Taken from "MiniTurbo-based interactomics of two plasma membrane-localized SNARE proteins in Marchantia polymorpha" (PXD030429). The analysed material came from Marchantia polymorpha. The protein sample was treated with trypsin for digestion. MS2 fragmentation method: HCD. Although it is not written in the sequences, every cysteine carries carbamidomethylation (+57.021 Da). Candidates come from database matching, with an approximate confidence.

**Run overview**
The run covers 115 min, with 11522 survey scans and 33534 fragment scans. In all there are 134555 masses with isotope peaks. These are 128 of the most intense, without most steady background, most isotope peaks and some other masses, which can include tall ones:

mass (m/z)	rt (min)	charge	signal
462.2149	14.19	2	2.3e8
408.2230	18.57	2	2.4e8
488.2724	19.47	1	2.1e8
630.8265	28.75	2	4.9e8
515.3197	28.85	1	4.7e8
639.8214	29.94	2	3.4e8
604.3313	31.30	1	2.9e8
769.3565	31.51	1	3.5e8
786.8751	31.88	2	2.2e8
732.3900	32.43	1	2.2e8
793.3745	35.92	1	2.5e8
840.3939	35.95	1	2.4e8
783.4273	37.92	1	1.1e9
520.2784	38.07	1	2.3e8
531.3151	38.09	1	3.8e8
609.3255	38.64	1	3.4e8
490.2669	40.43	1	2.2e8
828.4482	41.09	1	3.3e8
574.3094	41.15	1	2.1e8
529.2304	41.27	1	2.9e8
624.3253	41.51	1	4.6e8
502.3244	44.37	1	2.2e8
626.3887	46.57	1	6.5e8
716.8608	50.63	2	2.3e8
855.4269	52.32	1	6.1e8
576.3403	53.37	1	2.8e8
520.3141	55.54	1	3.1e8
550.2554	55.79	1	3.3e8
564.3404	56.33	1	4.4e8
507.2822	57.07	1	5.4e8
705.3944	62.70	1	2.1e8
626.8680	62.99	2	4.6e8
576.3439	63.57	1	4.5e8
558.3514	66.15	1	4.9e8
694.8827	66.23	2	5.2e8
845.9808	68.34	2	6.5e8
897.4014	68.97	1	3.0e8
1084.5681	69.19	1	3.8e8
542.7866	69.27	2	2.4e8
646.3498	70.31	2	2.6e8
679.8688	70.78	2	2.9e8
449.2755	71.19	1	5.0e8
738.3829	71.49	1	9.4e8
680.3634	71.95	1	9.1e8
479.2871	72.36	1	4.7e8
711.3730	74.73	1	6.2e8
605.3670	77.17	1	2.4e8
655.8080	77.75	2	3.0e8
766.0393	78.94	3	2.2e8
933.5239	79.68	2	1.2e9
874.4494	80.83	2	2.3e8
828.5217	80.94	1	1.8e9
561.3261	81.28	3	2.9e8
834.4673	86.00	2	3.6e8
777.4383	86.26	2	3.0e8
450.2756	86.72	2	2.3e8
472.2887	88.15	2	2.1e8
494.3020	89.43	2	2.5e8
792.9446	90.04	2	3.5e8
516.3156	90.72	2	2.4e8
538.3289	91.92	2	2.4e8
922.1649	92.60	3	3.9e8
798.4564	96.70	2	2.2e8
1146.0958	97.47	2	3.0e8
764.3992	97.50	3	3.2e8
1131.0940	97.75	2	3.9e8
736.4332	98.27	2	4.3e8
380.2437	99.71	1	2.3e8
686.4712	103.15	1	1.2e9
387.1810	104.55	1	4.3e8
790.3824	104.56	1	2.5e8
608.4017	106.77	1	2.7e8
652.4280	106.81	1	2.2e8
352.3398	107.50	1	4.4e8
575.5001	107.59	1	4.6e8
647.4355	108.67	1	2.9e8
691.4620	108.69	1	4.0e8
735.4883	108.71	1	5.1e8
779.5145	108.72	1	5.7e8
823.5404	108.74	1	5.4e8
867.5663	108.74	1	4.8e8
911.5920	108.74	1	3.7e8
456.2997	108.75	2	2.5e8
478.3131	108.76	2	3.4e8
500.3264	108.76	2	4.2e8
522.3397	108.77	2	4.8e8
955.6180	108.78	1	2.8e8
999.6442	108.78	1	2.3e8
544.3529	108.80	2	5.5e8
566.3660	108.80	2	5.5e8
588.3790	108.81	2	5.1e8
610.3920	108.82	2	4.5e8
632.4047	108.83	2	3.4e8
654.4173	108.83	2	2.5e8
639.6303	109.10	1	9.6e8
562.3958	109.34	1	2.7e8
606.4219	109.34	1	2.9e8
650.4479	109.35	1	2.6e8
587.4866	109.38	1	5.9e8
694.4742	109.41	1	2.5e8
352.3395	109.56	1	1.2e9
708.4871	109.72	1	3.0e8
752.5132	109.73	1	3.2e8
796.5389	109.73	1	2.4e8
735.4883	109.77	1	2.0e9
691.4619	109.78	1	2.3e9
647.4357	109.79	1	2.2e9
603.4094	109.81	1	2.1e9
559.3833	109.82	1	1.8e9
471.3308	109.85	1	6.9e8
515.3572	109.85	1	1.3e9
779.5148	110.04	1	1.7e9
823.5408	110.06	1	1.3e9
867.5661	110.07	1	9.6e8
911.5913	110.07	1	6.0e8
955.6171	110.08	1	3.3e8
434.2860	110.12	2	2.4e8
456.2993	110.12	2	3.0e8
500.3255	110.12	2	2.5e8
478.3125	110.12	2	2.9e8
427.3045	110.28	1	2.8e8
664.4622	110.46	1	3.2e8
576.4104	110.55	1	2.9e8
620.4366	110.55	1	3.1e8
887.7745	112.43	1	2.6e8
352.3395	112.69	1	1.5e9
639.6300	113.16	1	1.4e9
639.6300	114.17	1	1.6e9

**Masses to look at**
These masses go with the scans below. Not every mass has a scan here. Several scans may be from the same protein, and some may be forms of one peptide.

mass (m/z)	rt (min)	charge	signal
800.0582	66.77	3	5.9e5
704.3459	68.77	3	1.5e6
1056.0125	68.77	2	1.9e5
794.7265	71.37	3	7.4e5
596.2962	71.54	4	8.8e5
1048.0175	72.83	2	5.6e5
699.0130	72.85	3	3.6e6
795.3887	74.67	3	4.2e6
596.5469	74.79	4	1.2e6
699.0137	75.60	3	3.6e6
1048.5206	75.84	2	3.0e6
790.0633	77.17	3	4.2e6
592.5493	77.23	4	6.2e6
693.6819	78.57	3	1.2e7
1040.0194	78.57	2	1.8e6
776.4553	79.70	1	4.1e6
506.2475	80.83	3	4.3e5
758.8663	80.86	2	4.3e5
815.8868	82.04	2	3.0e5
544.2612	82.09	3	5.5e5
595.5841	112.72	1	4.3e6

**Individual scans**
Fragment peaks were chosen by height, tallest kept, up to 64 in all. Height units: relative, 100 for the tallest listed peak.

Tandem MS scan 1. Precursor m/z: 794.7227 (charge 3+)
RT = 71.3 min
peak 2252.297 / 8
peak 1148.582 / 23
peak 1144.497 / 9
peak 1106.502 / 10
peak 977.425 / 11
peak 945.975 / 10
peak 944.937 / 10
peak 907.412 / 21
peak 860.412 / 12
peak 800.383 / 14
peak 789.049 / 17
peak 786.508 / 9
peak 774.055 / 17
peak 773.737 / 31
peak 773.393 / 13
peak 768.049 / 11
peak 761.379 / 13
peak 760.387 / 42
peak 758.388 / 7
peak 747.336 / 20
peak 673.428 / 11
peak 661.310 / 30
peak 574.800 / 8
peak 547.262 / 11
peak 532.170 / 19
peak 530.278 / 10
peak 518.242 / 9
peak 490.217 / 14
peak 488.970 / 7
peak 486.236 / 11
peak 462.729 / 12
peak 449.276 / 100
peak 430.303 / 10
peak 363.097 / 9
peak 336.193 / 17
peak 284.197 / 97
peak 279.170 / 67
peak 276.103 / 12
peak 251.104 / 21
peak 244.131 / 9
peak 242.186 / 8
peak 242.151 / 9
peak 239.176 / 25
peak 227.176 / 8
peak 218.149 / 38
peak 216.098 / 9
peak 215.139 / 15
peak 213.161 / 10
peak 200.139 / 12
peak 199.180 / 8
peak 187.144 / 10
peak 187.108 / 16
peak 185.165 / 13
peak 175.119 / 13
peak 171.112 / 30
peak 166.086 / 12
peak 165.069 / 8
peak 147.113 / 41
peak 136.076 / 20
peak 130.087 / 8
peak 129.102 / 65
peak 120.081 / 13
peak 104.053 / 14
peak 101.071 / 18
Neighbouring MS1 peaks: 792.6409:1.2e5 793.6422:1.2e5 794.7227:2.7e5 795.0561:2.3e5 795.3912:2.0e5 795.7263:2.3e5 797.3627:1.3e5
Peaks accounted for: 101.071 imm. Q | 104.053 imm. M | 129.102 y1-H2O | 130.087 y1-NH3 | 147.113 y1 | 200.139 y2-H2O | 218.149 y2 | 284.197 int. LVA | 363.097 int. SCD | 430.303 y4 | 518.242 b8 2+ | 530.278 b4 | 574.800 y10 2+ | 661.310 b5 | 673.428 y6 | 760.387 b6 | 773.393 prec-CH4SO 3+ | 786.508 y7 | 789.049 prec-NH3 3+ | 907.412 b7 | 1106.502 b9 | 1148.582 y10
Top candidate: MREIMVM(+15.99)QAQSCDLKDLVAK - 0.90
From: Small ribosomal subunit protein eS1 (Mp_6g02810, A0AAF6BMW7)

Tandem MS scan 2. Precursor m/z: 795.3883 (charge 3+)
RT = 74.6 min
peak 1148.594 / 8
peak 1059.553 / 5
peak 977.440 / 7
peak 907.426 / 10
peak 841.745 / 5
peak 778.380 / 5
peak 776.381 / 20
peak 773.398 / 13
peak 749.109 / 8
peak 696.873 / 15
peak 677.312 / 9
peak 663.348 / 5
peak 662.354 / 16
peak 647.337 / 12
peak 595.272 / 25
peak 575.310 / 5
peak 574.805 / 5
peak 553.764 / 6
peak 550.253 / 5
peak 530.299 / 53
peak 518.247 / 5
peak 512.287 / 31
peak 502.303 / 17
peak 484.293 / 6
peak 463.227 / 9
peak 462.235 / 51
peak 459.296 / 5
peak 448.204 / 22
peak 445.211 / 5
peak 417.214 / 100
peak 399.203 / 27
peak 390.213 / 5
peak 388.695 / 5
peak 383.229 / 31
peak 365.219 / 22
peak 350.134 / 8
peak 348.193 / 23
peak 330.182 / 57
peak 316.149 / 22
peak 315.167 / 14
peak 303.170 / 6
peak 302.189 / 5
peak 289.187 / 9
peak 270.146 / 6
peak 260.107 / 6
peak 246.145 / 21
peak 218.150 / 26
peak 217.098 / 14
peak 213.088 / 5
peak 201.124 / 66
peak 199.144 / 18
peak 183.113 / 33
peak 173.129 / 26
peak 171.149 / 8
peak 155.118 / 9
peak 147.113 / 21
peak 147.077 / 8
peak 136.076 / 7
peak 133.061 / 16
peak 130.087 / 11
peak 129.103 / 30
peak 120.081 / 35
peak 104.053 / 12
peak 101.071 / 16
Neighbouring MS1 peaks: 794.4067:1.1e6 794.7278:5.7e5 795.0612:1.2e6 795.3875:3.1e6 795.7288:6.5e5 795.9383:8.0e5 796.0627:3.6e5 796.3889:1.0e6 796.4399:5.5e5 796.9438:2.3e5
Peaks accounted for: 101.071 imm. Q | 104.053 imm. M | 129.103 y1-H2O | 130.087 y1-NH3 | 147.113 y1 | 201.124 y2-NH3 | 217.098 b3 2+ | 218.150 y2 | 388.695 b6 2+ | 445.211 b7-H2O 2+ | 518.247 b8 2+ | 553.764 b9 2+ | 574.805 y10 2+ | 575.310 y10 2+ isotope | 677.312 b5 | 776.381 b6 | 907.426 b7 | 977.440 b16 2+ | 1148.594 y10
Top candidate: M(+15.99)REIMVMQAQ(+0.98)SCDLKDLVAK with an M+1 precursor - 0.75
From: Small ribosomal subunit protein eS1 (Mp_6g02810, A0AAF6BMW7), if the peptide is right

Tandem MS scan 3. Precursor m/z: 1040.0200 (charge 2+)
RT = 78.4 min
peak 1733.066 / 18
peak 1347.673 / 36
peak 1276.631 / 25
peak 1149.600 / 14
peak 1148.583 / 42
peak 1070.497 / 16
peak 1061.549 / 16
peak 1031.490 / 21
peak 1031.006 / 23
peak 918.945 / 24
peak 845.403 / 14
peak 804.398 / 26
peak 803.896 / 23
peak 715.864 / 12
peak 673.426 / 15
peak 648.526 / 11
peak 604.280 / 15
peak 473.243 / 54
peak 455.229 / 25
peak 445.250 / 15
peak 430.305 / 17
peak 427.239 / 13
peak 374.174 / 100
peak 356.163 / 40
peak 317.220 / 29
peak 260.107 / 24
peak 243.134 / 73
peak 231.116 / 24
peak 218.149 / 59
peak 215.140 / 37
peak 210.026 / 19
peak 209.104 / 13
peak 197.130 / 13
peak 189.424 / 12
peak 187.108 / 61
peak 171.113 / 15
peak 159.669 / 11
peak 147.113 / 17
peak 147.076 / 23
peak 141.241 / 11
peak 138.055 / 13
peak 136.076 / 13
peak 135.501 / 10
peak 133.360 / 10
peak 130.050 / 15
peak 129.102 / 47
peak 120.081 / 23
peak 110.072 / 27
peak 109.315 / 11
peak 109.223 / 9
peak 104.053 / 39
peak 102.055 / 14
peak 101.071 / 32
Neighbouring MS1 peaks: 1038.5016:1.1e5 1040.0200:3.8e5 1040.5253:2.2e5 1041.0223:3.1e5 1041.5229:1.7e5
Relative to scan 1, this peptide measures about 303.12 Da lighter. Recurring here: that scan's y1, y2, y4, y6 and y10. Shifted by that mass: scan 1's b7 to 604.280 (b5 here).
Peaks accounted for: 101.071 imm. Q | 102.055 a1 | 104.053 imm. M | 129.102 y1-H2O | 147.113 y1 | 171.113 int. VA | 215.140 a2 | 218.149 y2 | 231.116 int. MV | 243.134 b2 | 260.107 int. MQ | 317.220 y3 | 356.163 b3-H2O | 374.174 b3 | 430.305 y4 | 445.250 a4 | 455.229 b4-H2O | 473.243 b4 | 604.280 b5 | 673.426 y6 | 803.896 y14 2+ | 804.398 y14 2+ isotope | 918.945 y16 2+ | 1031.006 prec-H2O 2+ | 1031.490 prec-NH3 2+ | 1061.549 y9 | 1148.583 y10 | 1276.631 y11 | 1347.673 y12
Top candidate: EIMVMQAQSCDLKDLVAK - 0.99
From: Small ribosomal subunit protein eS1 (Mp_6g02810, A0AAF6BMW7)

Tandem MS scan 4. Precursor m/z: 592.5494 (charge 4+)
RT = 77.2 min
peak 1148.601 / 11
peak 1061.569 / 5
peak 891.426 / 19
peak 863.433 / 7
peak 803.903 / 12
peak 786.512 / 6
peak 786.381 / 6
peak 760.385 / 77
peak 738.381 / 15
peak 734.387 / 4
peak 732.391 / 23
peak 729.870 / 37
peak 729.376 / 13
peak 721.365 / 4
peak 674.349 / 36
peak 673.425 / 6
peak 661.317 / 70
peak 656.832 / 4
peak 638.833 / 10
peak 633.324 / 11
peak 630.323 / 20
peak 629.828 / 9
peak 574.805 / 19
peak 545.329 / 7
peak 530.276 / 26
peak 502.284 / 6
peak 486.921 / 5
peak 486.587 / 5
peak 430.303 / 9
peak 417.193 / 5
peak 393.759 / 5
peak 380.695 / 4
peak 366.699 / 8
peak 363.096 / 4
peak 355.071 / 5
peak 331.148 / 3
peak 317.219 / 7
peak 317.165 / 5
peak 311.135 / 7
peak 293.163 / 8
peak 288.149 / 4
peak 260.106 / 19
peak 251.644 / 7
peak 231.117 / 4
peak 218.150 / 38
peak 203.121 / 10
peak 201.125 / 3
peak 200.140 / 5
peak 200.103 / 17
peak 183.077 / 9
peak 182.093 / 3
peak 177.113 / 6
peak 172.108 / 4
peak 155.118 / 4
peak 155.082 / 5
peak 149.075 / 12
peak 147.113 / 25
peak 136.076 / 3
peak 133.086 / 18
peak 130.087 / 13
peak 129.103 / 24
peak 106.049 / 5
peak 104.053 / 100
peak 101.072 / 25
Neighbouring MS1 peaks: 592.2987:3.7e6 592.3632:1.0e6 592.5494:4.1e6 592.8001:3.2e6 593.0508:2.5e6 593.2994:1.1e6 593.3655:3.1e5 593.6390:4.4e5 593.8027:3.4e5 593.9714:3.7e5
Peaks accounted for: 101.072 imm. Q | 104.053 imm. M | 129.103 y1-H2O | 130.087 y1-NH3 | 147.113 y1 | 172.108 int. QA-CO | 200.103 int. QA | 200.140 y2-H2O | 201.125 y2-NH3 | 203.121 int. MV-CO | 218.150 y2 | 231.117 int. MV | 260.106 int. MQ | 288.149 b2 | 317.219 y3 | 363.096 int. SCD | 380.695 b6 2+ | 393.759 y7 2+ | 417.193 b3 | 430.303 y4 | 502.284 a4 | 530.276 b4 | 545.329 y5 | 574.805 y10 2+ | 629.828 y11-H2O 2+ | 630.323 y11-NH3 2+ | 633.324 a5 | 638.833 y11 2+ | 661.317 b5 | 673.425 y6 | 674.349 y12 2+ | 729.376 y13-H2O 2+ | 729.870 y13-NH3 2+ | 732.391 a6 | 738.381 y13 2+ | 760.385 b6 | 786.512 y7 | 803.903 y14 2+ | 863.433 a7 | 891.426 b7 | 1061.569 y9 | 1148.601 y10
Top candidate: MREIMVMQAQSCDLKDLVAK with an M+1 precursor - 0.99
From: Small ribosomal subunit protein eS1 (Mp_6g02810, A0AAF6BMW7)

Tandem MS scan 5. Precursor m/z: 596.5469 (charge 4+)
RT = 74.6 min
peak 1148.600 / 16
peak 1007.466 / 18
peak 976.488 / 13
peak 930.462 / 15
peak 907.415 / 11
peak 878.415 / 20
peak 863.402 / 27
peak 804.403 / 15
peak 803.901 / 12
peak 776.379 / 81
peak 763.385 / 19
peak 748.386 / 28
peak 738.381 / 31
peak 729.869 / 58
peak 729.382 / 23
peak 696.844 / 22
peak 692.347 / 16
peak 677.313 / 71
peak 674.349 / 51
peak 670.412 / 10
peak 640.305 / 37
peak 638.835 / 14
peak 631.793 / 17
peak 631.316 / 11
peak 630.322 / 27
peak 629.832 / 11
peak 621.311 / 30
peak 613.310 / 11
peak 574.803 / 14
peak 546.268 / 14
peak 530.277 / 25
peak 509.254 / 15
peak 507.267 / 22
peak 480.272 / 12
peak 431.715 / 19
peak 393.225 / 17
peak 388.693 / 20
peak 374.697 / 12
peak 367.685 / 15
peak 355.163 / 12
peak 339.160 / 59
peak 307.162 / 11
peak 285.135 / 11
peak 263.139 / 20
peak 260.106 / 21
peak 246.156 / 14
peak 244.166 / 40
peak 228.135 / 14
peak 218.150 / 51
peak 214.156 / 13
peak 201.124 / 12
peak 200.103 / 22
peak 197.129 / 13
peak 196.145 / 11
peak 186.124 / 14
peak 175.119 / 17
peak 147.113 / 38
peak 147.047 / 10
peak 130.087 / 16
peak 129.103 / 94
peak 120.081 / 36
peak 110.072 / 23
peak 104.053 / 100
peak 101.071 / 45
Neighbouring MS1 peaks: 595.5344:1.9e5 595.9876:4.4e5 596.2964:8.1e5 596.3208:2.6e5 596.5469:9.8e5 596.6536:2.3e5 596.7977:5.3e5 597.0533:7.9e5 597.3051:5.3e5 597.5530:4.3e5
Peaks accounted for: 101.071 imm. Q | 104.053 imm. M | 129.103 y1-H2O | 130.087 y1-NH3 | 147.113 y1 | 200.103 int. QA | 201.124 y2-NH3 | 218.150 y2 | 260.106 int. MQ | 339.160 b5 2+ | 388.693 b6 2+ | 530.277 b4 | 546.268 int. REIM(+15.99) | 574.803 y10 2+ | 613.310 b5-CH4SO | 629.832 y11-H2O 2+ | 630.322 y11-NH3 2+ | 638.835 y11 2+ | 674.349 y12 2+ | 677.313 b5 | 729.382 y13-H2O 2+ | 729.869 y13-NH3 2+ | 738.381 y13 2+ | 748.386 a6 | 776.379 b6 | 803.901 y14 2+ | 804.403 y14 2+ isotope | 907.415 b7 | 1148.600 y10
Top candidate: MREIM(+15.99)VMQAQSCDLKDLVAK with an M+1 precursor - 0.70 / M(+15.99)REIMVMQAQSCDLKDLVAK with an M+1 precursor - 0.20
These differ only in where the modification sits.
From: Small ribosomal subunit protein eS1 (Mp_6g02810, A0AAF6BMW7)

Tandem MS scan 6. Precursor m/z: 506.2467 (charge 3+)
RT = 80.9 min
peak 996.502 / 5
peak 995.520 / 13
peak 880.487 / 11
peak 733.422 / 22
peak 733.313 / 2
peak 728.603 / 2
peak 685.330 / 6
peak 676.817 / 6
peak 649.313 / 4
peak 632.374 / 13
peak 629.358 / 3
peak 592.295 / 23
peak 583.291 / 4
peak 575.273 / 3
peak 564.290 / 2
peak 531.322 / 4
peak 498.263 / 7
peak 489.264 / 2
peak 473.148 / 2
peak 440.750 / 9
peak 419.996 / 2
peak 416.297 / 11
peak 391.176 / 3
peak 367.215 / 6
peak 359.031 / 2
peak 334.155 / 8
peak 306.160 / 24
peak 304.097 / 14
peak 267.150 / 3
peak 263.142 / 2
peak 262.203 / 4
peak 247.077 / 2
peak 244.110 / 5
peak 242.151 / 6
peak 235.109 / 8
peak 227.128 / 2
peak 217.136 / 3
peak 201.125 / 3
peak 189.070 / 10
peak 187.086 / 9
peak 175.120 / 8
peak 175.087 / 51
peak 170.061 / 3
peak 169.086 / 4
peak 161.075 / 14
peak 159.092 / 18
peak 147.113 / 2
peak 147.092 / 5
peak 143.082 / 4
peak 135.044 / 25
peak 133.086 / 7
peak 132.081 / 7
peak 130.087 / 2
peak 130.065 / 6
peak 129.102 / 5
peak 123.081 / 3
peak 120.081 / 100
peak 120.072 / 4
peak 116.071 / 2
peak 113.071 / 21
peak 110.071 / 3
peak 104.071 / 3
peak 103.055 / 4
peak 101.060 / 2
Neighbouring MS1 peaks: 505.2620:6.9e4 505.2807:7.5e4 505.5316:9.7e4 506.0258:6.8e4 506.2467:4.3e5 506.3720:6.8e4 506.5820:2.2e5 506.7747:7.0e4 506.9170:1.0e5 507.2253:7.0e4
Peaks accounted for: 120.081 imm. F | 159.092 imm. W | 161.075 int. GM-CO | 175.120 y1 | 189.070 int. GM | 244.110 int. WG | 247.077 int. MD | 304.097 int. GMD | 306.160 a2 | 334.155 b2 | 367.215 y6 2+ | 391.176 b3 | 416.297 y3 | 440.750 y7 2+ | 489.264 y8-H2O 2+ | 498.263 y8 2+ | 531.322 y4 | 583.291 y10-H2O 2+ | 592.295 y10 2+ | 632.374 y5 | 676.817 y11-NH3 2+ | 685.330 y11 2+ | 733.422 y6 | 880.487 y7 | 995.520 y8
Top candidate: FWGMDFTTDKLR - 0.99
From: Small ribosomal subunit protein eS1 (Mp_6g02810, A0AAF6BMW7)

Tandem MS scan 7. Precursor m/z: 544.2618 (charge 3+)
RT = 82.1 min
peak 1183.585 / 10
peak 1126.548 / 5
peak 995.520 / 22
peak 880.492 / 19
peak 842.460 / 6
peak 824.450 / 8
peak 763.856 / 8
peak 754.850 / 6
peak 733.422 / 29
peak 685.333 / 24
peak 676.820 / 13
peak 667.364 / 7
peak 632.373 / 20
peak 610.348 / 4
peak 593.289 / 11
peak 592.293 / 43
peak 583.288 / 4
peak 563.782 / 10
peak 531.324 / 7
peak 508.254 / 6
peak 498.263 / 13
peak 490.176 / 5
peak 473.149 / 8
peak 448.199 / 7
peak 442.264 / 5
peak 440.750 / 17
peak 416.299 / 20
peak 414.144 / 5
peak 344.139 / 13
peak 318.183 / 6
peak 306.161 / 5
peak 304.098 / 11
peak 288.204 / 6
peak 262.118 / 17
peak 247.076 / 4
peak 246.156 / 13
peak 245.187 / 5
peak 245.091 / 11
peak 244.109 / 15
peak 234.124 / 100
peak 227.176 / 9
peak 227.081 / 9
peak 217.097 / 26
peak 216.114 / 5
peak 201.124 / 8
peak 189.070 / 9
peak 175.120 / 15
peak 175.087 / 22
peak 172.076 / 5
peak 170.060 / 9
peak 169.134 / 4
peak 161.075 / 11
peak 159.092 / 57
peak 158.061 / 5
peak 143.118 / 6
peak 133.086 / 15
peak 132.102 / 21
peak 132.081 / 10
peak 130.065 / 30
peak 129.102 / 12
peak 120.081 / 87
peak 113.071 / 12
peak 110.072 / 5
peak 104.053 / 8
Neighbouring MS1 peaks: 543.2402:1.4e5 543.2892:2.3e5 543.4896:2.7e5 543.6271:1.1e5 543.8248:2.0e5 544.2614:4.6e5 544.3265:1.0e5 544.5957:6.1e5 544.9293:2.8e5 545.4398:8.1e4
Against scan 6, this peptide measures about 114.05 Da heavier. Shared peaks include scan 6's y5, y6, y7, y7 2+, y8, y8 2+, y10 2+ and y11 2+. Moved by the same mass: scan 6's b2 to 448.199 (b3 here).
Peaks accounted for: 104.053 imm. M | 120.081 imm. F | 159.092 imm. W | 161.075 int. GM-CO | 175.120 y1 | 189.070 int. GM | 234.124 a2 | 244.109 b2-H2O | 245.091 b2-NH3 | 247.076 int. MD | 262.118 b2 | 288.204 y2 | 304.098 int. GMD | 416.299 y3 | 440.750 y7 2+ | 448.199 b3 | 490.176 int. WGMD | 498.263 y8 2+ | 531.324 y4 | 563.782 y9 2+ | 583.288 y10-H2O 2+ | 592.293 y10 2+ | 632.373 y5 | 676.820 y11-NH3 2+ | 685.333 y11 2+ | 733.422 y6 | 880.492 y7 | 995.520 y8 | 1183.585 y10
Top candidate: NFWGMDFTTDKLR - 0.99
From: Small ribosomal subunit protein eS1 (Mp_6g02810, A0AAF6BMW7)

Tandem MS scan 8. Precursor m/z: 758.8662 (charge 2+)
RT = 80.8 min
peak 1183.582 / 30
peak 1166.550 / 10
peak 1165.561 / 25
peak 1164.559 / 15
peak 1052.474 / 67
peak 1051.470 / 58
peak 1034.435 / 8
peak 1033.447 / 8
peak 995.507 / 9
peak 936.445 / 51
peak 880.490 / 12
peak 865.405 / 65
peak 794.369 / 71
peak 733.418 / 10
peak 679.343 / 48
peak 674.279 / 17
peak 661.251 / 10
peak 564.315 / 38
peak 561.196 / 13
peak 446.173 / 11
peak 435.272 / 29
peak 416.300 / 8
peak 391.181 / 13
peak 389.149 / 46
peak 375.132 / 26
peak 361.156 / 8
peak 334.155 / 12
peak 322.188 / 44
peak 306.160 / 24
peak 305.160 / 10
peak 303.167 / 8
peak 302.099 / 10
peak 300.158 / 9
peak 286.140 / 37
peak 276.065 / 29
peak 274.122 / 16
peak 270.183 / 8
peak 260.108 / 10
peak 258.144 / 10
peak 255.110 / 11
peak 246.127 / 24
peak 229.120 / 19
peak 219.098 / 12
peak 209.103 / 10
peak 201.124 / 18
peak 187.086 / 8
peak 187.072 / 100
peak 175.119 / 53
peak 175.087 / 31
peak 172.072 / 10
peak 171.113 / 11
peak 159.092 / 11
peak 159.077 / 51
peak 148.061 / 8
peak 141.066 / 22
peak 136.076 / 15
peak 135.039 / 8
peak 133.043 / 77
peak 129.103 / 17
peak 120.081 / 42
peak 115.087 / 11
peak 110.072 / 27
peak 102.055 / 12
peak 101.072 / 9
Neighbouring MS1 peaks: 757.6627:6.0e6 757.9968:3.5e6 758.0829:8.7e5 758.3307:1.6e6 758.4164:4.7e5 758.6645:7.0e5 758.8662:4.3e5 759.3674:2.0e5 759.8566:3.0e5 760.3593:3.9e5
The same neutral mass as scan 6, at another charge and at about the same time. Shared peaks include that scan's b2, b3, y1, y3, y6, y7 and y8.
Peaks accounted for: 120.081 imm. F | 159.092 imm. W | 175.119 y1 | 306.160 a2 | 334.155 b2 | 391.181 b3 | 416.300 y3 | 733.418 y6 | 880.490 y7 | 995.507 y8 | 1165.561 y10-H2O | 1166.550 y10-NH3 | 1183.582 y10
Top candidate: FWGMDFTTDKLR - 0.90
From: Small ribosomal subunit protein eS1 (Mp_6g02810, A0AAF6BMW7)

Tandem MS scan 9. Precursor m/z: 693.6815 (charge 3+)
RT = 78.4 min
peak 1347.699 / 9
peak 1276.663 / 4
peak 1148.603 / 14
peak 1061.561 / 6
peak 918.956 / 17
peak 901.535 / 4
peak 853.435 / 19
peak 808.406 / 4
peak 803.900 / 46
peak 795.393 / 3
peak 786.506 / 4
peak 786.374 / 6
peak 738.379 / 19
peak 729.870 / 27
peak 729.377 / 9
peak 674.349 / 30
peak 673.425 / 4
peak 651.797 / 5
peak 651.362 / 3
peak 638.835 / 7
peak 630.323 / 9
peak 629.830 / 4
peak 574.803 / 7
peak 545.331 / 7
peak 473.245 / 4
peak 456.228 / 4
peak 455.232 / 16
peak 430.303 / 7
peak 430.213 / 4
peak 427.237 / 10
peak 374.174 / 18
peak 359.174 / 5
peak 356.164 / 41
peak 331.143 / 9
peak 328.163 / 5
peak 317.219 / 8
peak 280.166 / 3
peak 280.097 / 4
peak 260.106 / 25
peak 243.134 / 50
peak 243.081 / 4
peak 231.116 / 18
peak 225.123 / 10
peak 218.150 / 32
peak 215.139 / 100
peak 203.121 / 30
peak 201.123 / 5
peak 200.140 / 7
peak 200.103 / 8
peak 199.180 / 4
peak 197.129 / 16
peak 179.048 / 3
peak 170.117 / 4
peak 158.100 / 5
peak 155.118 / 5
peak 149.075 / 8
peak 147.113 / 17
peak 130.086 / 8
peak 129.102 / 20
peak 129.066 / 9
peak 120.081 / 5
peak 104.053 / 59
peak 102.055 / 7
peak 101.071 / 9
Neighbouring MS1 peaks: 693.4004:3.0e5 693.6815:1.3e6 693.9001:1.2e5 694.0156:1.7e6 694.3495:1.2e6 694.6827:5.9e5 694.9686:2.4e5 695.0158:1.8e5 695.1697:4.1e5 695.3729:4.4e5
The same neutral mass as scan 3, in a different charge state and at about the same time. Recurring here: that scan's y3, y4, y6, y9, y10, y12, y14 2+ and y16 2+.
Peaks accounted for: 101.071 imm. Q | 102.055 a1 | 104.053 imm. M | 129.102 y1-H2O | 130.086 y1-NH3 | 147.113 y1 | 200.103 int. QA | 200.140 y2-H2O | 201.123 y2-NH3 | 203.121 int. MV-CO | 215.139 a2 | 218.150 y2 | 225.123 b2-H2O | 231.116 int. MV | 243.134 b2 | 260.106 int. MQ | 317.219 y3 | 328.163 int. QAQ | 331.143 int. MQA | 356.164 b3-H2O | 359.174 int. VMQ | 374.174 b3 | 430.213 int. VMQA | 430.303 y4 | 455.232 b4-H2O | 473.245 b4 | 545.331 y5 | 574.803 y10 2+ | 629.830 y11-H2O 2+ | 630.323 y11-NH3 2+ | 638.835 y11 2+ | 673.425 y6 | 674.349 y12 2+ | 729.377 y13-H2O 2+ | 729.870 y13-NH3 2+ | 738.379 y13 2+ | 786.506 y7 | 795.393 y14-NH3 2+ | 803.900 y14 2+ | 853.435 y15 2+ | 901.535 y8 | 918.956 y16 2+ | 1061.561 y9 | 1148.603 y10 | 1276.663 y11 | 1347.699 y12
Top candidate: EIMVMQAQSCDLKDLVAK - 0.99
From: Small ribosomal subunit protein eS1 (Mp_6g02810, A0AAF6BMW7)

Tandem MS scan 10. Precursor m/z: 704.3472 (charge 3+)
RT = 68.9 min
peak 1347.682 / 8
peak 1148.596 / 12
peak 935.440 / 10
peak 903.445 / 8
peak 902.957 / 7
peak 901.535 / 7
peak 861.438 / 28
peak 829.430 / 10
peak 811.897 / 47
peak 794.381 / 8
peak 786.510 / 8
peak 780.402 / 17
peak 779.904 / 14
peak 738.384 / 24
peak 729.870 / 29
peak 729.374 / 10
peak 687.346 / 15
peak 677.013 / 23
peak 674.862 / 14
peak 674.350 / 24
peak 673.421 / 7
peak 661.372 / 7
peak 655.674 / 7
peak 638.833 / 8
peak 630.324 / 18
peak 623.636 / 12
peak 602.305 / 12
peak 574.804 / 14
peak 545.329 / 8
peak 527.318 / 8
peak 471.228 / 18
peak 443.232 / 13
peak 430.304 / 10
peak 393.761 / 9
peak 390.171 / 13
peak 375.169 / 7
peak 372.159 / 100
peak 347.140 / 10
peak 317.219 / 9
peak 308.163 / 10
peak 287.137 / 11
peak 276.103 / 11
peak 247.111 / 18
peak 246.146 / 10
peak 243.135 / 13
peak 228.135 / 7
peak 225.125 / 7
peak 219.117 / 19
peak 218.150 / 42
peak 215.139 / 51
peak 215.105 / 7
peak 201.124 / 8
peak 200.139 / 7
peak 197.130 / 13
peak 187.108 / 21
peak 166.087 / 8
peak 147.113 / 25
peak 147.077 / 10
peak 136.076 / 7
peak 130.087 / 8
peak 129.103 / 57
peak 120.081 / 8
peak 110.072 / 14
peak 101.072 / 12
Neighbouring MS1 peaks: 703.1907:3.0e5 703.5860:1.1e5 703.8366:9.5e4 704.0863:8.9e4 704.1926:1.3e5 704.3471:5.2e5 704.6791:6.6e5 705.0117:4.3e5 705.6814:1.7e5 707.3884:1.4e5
Compared with scan 3, this peptide measures about 31.99 Da heavier. The peaks in common include that scan's b2, y1, y2, y3, y4, y6, y10 and y12.
Peaks accounted for: 101.072 imm. Q | 129.103 y1-H2O | 130.087 y1-NH3 | 147.113 y1 | 200.139 y2-H2O | 201.124 y2-NH3 | 215.139 a2 | 218.150 y2 | 219.117 int. M(+15.99)V-CO | 225.125 b2-H2O | 243.135 b2 | 247.111 int. M(+15.99)V | 276.103 int. M(+15.99)Q | 287.137 int. AQS | 317.219 y3 | 347.140 int. M(+15.99)QA | 372.159 b3-H2O | 375.169 int. VM(+15.99)Q | 390.171 b3 | 393.761 y7 2+ | 430.304 y4 | 471.228 b4-H2O | 527.318 y5-H2O | 545.329 y5 | 574.804 y10 2+ | 623.636 y16 3+ | 630.324 y11-NH3 2+ | 638.833 y11 2+ | 673.421 y6 | 674.350 y12 2+ | 729.374 y13-H2O 2+ | 729.870 y13-NH3 2+ | 738.384 y13 2+ | 779.904 y14-CH4SO 2+ | 780.402 y14-CH4SO 2+ isotope | 786.510 y7 | 811.897 y14 2+ | 829.430 y15-CH4SO 2+ | 861.438 y15 2+ | 901.535 y8 | 1148.596 y10 | 1347.682 y12
Top candidate: EIM(+15.99)VM(+15.99)QAQSCDLKDLVAK - 0.99
From: Small ribosomal subunit protein eS1 (Mp_6g02810, A0AAF6BMW7)

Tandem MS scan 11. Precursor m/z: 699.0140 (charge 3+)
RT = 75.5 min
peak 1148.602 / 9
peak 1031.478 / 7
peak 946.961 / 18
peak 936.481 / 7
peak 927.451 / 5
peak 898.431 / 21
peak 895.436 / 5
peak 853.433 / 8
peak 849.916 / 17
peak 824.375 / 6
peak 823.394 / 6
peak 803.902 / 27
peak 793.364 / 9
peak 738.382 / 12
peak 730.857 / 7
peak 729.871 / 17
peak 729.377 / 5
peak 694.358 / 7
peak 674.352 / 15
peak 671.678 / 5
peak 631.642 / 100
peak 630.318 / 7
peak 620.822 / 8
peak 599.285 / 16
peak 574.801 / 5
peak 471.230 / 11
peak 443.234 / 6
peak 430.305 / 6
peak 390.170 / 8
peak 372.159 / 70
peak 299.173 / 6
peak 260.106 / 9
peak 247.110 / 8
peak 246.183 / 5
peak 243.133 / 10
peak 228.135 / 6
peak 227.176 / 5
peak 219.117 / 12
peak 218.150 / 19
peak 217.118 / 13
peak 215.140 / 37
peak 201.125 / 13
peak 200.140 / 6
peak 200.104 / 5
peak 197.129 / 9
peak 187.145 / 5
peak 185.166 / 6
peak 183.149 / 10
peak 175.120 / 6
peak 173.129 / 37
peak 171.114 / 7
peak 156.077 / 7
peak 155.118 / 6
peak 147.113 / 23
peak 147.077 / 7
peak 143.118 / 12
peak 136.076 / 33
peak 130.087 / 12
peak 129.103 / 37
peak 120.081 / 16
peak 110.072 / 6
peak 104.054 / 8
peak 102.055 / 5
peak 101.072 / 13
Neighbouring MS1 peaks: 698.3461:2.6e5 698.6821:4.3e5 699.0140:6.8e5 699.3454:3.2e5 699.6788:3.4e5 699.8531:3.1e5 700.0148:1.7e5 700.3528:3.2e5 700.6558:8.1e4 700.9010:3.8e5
Compared with scan 10, this peptide measures about 16.00 Da lighter. Shared peaks include that scan's b3, y1, y2, y4, y10, y10 2+, y12 2+ and y13 2+. Shifted by that mass, divided by the ion's charge: scan 10's y14 2+ to 803.902, y15 2+ to 853.433.
Peaks accounted for: 101.072 imm. Q | 102.055 a1 | 104.054 imm. M | 129.103 y1-H2O | 130.087 y1-NH3 | 147.113 y1 | 200.140 y2-H2O | 201.125 y2-NH3 | 215.140 a2 | 218.150 y2 | 243.133 b2 | 372.159 b3-H2O | 390.170 b3 | 430.305 y4 | 471.230 b4-H2O | 574.801 y10 2+ | 630.318 y11-NH3 2+ | 674.352 y12 2+ | 729.377 y13-H2O 2+ | 729.871 y13-NH3 2+ | 738.382 y13 2+ | 803.902 y14 2+ | 853.433 y15 2+ | 1148.602 y10
Top candidate: EIM(+15.99)VMQAQSCDLKDLVAK - 0.99
From: Small ribosomal subunit protein eS1 (Mp_6g02810, A0AAF6BMW7)

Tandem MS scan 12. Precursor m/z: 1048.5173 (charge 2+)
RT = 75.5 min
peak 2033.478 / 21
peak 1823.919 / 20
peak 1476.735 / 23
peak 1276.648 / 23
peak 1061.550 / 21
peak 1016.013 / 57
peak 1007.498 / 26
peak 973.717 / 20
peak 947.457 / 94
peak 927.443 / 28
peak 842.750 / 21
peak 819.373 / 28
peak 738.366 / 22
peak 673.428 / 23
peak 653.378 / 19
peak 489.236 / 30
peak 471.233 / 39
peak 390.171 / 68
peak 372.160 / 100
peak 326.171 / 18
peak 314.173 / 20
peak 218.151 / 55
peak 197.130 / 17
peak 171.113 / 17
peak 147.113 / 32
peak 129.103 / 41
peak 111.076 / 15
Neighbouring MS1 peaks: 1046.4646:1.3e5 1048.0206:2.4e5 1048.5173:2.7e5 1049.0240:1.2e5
Peaks accounted for: 129.103 y1-H2O | 147.113 y1 | 171.113 int. VA | 218.151 y2 | 326.171 b3-CH4SO | 372.160 b3-H2O | 390.171 b3 | 471.233 b4-H2O | 489.236 b4 | 673.428 y6 | 738.366 y13 2+ | 819.373 b7 | 1016.013 prec-CH4SO 2+ | 1061.550 y9 | 1276.648 y11
Top candidate: EIM(+15.99)VMQAQSCDLKDLVAK with an M+1 precursor - 0.85
From: Small ribosomal subunit protein eS1 (Mp_6g02810, A0AAF6BMW7)

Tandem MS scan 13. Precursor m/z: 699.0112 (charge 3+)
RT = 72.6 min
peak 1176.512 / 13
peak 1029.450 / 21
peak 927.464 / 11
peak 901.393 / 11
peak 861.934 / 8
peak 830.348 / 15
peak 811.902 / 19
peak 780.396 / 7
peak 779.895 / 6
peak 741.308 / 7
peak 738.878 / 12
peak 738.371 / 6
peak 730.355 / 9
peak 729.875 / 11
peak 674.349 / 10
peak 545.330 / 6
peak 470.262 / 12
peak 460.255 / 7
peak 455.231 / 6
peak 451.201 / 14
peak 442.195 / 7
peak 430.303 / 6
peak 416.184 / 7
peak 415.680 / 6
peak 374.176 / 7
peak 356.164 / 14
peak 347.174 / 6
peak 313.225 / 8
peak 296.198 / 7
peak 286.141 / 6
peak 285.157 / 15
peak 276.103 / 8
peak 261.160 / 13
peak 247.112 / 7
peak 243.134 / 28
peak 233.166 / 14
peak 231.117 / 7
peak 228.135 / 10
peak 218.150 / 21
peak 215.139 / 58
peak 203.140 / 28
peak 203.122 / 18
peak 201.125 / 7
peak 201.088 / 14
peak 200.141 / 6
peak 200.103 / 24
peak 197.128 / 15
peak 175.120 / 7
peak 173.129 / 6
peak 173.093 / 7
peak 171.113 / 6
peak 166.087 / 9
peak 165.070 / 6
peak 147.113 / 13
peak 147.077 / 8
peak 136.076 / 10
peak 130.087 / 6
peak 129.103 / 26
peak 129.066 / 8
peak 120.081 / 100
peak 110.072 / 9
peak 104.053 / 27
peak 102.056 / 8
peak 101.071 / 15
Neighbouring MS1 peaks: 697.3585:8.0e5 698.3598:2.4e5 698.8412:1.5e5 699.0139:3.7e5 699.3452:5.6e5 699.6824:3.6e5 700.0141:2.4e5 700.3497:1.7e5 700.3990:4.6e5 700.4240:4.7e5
Same precursor as scan 11, but 3 min earlier. A modification may sit on another residue here, which would move the fragments between the two sites. Shared peaks include that scan's b2, y1, y2, y4, y12 2+ and y13 2+.
Peaks accounted for: 101.071 imm. Q | 102.056 a1 | 104.053 imm. M | 129.103 y1-H2O | 130.087 y1-NH3 | 147.113 y1 | 200.141 y2-H2O | 201.125 y2-NH3 | 215.139 a2 | 218.150 y2 | 243.134 b2 | 356.164 b3-H2O | 374.176 b3 | 430.303 y4 | 455.231 b4-H2O | 545.330 y5 | 674.349 y12 2+ | 729.875 y13-NH3 2+ | 738.371 y13 2+ | 779.895 y14-CH4SO 2+ | 780.396 y14-CH4SO 2+ isotope | 811.902 y14 2+
Top candidate: EIMVM(+15.99)QAQSCDLKDLVAK - 0.99
From: Small ribosomal subunit protein eS1 (Mp_6g02810, A0AAF6BMW7)

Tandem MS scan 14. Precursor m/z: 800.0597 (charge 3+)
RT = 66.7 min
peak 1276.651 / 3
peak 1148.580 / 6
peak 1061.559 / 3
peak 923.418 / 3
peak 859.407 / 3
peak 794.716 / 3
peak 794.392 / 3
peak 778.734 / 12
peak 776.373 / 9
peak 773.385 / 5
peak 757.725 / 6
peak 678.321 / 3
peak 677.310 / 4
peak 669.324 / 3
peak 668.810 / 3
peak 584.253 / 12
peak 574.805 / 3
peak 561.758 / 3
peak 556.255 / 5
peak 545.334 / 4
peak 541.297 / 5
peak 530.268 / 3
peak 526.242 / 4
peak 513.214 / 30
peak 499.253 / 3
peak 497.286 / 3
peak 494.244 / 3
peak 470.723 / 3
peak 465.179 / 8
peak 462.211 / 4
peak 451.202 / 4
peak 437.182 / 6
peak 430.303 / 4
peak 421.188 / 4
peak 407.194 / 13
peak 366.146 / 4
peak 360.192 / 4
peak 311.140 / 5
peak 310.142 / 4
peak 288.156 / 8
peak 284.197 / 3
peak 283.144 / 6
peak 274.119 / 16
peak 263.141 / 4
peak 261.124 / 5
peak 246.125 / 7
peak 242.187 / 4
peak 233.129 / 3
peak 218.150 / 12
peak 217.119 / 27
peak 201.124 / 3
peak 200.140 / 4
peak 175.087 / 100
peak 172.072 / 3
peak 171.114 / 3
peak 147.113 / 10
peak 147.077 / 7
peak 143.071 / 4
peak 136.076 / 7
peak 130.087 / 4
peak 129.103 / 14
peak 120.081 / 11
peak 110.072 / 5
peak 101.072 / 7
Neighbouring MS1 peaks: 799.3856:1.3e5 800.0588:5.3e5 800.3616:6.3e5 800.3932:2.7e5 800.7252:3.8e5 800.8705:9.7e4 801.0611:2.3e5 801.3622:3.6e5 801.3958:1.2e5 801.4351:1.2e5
Compared with scan 1, the neutral mass is about 16.01 Da heavier. The peaks in common include scan 1's b4, y1, y2, y4, y10 and y10 2+. Shifted by that mass, divided by the ion's charge: scan 1's b5 to 677.310, b7 to 923.418, b8 2+ to 526.242.
Peaks accounted for: 101.072 imm. Q | 129.103 y1-H2O | 130.087 y1-NH3 | 147.113 y1 | 200.140 y2-H2O | 201.124 y2-NH3 | 218.150 y2 | 430.303 y4 | 462.211 b7 2+ | 526.242 b8 2+ | 530.268 b4 | 545.334 y5 | 561.758 b9 2+ | 574.805 y10 2+ | 677.310 b5 | 776.373 b6 | 794.392 prec-NH3 3+ | 923.418 b7 | 1061.559 y9 | 1148.580 y10 | 1276.651 y11
Top candidate: MREIM(+15.99)VM(+15.99)QAQSCDLKDLVAK - 0.75 / M(+15.99)REIMVM(+15.99)QAQSCDLKDLVAK - 0.20
These differ only in where the modification sits.
From: Small ribosomal subunit protein eS1 (Mp_6g02810, A0AAF6BMW7)

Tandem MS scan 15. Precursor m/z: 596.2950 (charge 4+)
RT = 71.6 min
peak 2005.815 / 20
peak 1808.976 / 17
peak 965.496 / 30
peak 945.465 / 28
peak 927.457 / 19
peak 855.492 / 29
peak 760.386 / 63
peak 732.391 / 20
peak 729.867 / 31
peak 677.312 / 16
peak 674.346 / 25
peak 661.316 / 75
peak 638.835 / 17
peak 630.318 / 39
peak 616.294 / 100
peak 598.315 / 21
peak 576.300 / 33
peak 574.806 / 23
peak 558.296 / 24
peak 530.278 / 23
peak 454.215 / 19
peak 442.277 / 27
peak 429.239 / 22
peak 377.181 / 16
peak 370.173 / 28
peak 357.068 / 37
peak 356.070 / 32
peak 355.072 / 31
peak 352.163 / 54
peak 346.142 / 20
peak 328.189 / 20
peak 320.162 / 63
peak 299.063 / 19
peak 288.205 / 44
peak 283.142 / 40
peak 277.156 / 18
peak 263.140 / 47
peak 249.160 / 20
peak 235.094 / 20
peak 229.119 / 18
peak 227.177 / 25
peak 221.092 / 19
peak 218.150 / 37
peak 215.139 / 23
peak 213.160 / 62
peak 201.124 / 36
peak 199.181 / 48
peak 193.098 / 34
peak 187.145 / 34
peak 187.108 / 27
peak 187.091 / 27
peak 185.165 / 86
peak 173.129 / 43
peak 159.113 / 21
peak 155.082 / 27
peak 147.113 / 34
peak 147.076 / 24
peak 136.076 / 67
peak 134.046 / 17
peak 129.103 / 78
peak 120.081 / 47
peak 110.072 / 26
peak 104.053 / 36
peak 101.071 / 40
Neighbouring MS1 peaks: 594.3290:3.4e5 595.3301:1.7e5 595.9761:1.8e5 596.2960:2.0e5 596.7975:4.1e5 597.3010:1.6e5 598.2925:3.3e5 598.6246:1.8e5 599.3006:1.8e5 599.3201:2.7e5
Same neutral mass as scan 1, at another charge and at about the same time. Recurring here: that scan's b4, b5, b6, y1, y2 and y10 2+.
Peaks accounted for: 101.071 imm. Q | 104.053 imm. M | 129.103 y1-H2O | 147.113 y1 | 159.113 y3 2+ | 201.124 y2-NH3 | 218.150 y2 | 328.189 int. DLV | 454.215 b7 2+ | 530.278 b4 | 574.806 y10 2+ | 630.318 y11-NH3 2+ | 638.835 y11 2+ | 661.316 b5 | 674.346 y12 2+ | 729.867 y13-NH3 2+ | 732.391 a6 | 760.386 b6
Top candidate: MREIMVM(+15.99)QAQSCDLKDLVAK - 0.99
From: Small ribosomal subunit protein eS1 (Mp_6g02810, A0AAF6BMW7)

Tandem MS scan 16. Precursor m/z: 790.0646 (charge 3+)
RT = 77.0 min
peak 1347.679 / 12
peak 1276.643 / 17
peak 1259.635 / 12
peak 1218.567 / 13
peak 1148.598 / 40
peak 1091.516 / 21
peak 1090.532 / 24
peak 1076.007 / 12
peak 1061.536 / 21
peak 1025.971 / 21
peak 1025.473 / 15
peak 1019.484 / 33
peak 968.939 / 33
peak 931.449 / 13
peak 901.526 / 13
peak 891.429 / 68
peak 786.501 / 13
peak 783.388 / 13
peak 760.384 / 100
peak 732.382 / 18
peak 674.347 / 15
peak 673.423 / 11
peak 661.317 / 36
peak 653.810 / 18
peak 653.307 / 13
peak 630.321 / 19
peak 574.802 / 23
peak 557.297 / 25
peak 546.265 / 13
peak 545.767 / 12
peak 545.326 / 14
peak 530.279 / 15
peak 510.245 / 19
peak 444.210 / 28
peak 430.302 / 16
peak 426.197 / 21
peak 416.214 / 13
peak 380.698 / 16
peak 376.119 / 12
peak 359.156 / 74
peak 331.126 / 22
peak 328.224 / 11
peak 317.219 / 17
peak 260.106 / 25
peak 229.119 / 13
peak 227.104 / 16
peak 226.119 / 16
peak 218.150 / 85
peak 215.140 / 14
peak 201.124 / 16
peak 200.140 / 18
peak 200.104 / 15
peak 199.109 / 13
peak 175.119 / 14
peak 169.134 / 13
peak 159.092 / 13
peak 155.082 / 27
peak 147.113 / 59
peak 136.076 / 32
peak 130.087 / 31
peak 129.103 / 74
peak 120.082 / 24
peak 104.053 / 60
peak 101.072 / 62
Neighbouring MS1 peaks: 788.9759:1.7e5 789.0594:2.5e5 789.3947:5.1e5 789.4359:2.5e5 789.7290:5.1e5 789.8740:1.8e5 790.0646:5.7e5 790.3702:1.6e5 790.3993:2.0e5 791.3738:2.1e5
Peaks accounted for: 101.072 imm. Q | 104.053 imm. M | 129.103 y1-H2O | 130.087 y1-NH3 | 147.113 y1 | 200.104 int. QA | 200.140 y2-H2O | 201.124 y2-NH3 | 218.150 y2 | 229.119 int. DL | 260.106 int. MQ | 317.219 y3 | 380.698 b6 2+ | 430.302 y4 | 510.245 b8 2+ | 530.279 b4 | 545.326 y5 | 545.767 b9 2+ | 546.265 b9 2+ isotope | 574.802 y10 2+ | 630.321 y11-NH3 2+ | 653.307 b11 2+ | 653.810 b11 2+ isotope | 661.317 b5 | 673.423 y6 | 674.347 y12 2+ | 760.384 b6 | 783.388 prec-H2O 3+ | 786.501 y7 | 891.429 b7 | 901.526 y8 | 968.939 b16 2+ | 1019.484 b8 | 1025.473 b17 2+ | 1025.971 b17 2+ isotope | 1090.532 b9 | 1148.598 y10 | 1218.567 b10 | 1259.635 y11-NH3 | 1276.643 y11 | 1347.679 y12
Top candidate: MREIMVMQAQSCDLKDLVAK with an M+2 precursor - 0.99
From: Small ribosomal subunit protein eS1 (Mp_6g02810, A0AAF6BMW7)

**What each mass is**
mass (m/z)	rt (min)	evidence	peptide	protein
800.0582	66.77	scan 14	MREIM(+15.99)VM(+15.99)QAQSCDLKDLVAK (site uncertain)	Small ribosomal subunit protein eS1 (A0AAF6BMW7)
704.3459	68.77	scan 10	EIM(+15.99)VM(+15.99)QAQSCDLKDLVAK	Small ribosomal subunit protein eS1 (A0AAF6BMW7)
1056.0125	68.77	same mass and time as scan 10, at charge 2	EIM(+15.99)VM(+15.99)QAQSCDLKDLVAK	Small ribosomal subunit protein eS1 (A0AAF6BMW7)
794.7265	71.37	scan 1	MREIMVM(+15.99)QAQSCDLKDLVAK	Small ribosomal subunit protein eS1 (A0AAF6BMW7)
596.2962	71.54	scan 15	MREIMVM(+15.99)QAQSCDLKDLVAK	Small ribosomal subunit protein eS1 (A0AAF6BMW7)
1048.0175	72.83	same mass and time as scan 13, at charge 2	EIMVM(+15.99)QAQSCDLKDLVAK	Small ribosomal subunit protein eS1 (A0AAF6BMW7)
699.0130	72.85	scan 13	EIMVM(+15.99)QAQSCDLKDLVAK	Small ribosomal subunit protein eS1 (A0AAF6BMW7)
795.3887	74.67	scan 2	M(+15.99)REIMVMQAQ(+0.98)SCDLKDLVAK with an M+1 precursor (uncertain)	Small ribosomal subunit protein eS1 (A0AAF6BMW7), if the peptide is right
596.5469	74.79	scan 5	MREIM(+15.99)VMQAQSCDLKDLVAK with an M+1 precursor (site uncertain)	Small ribosomal subunit protein eS1 (A0AAF6BMW7)
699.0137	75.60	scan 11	EIM(+15.99)VMQAQSCDLKDLVAK	Small ribosomal subunit protein eS1 (A0AAF6BMW7)
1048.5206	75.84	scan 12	EIM(+15.99)VMQAQSCDLKDLVAK with an M+1 precursor	Small ribosomal subunit protein eS1 (A0AAF6BMW7)
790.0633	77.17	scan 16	MREIMVMQAQSCDLKDLVAK with an M+2 precursor	Small ribosomal subunit protein eS1 (A0AAF6BMW7)
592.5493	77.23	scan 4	MREIMVMQAQSCDLKDLVAK with an M+1 precursor	Small ribosomal subunit protein eS1 (A0AAF6BMW7)
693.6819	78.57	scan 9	EIMVMQAQSCDLKDLVAK	Small ribosomal subunit protein eS1 (A0AAF6BMW7)
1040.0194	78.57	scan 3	EIMVMQAQSCDLKDLVAK	Small ribosomal subunit protein eS1 (A0AAF6BMW7)
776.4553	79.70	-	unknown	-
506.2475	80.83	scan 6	FWGMDFTTDKLR	Small ribosomal subunit protein eS1 (A0AAF6BMW7)
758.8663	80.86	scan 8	FWGMDFTTDKLR	Small ribosomal subunit protein eS1 (A0AAF6BMW7)
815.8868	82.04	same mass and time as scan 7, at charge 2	NFWGMDFTTDKLR	Small ribosomal subunit protein eS1 (A0AAF6BMW7)
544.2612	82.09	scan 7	NFWGMDFTTDKLR	Small ribosomal subunit protein eS1 (A0AAF6BMW7)
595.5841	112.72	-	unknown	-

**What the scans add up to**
- Scans 1, 3, 4, 5, 6, 7, 8, 9, 10, 11, 12, 13, 14, 15 and 16: 4 peptides of Small ribosomal subunit protein eS1 (Mp_6g02810, A0AAF6BMW7). These scans cover residues 99-111 and 168-187 of its 263 residues. Scan 2 may belong here too.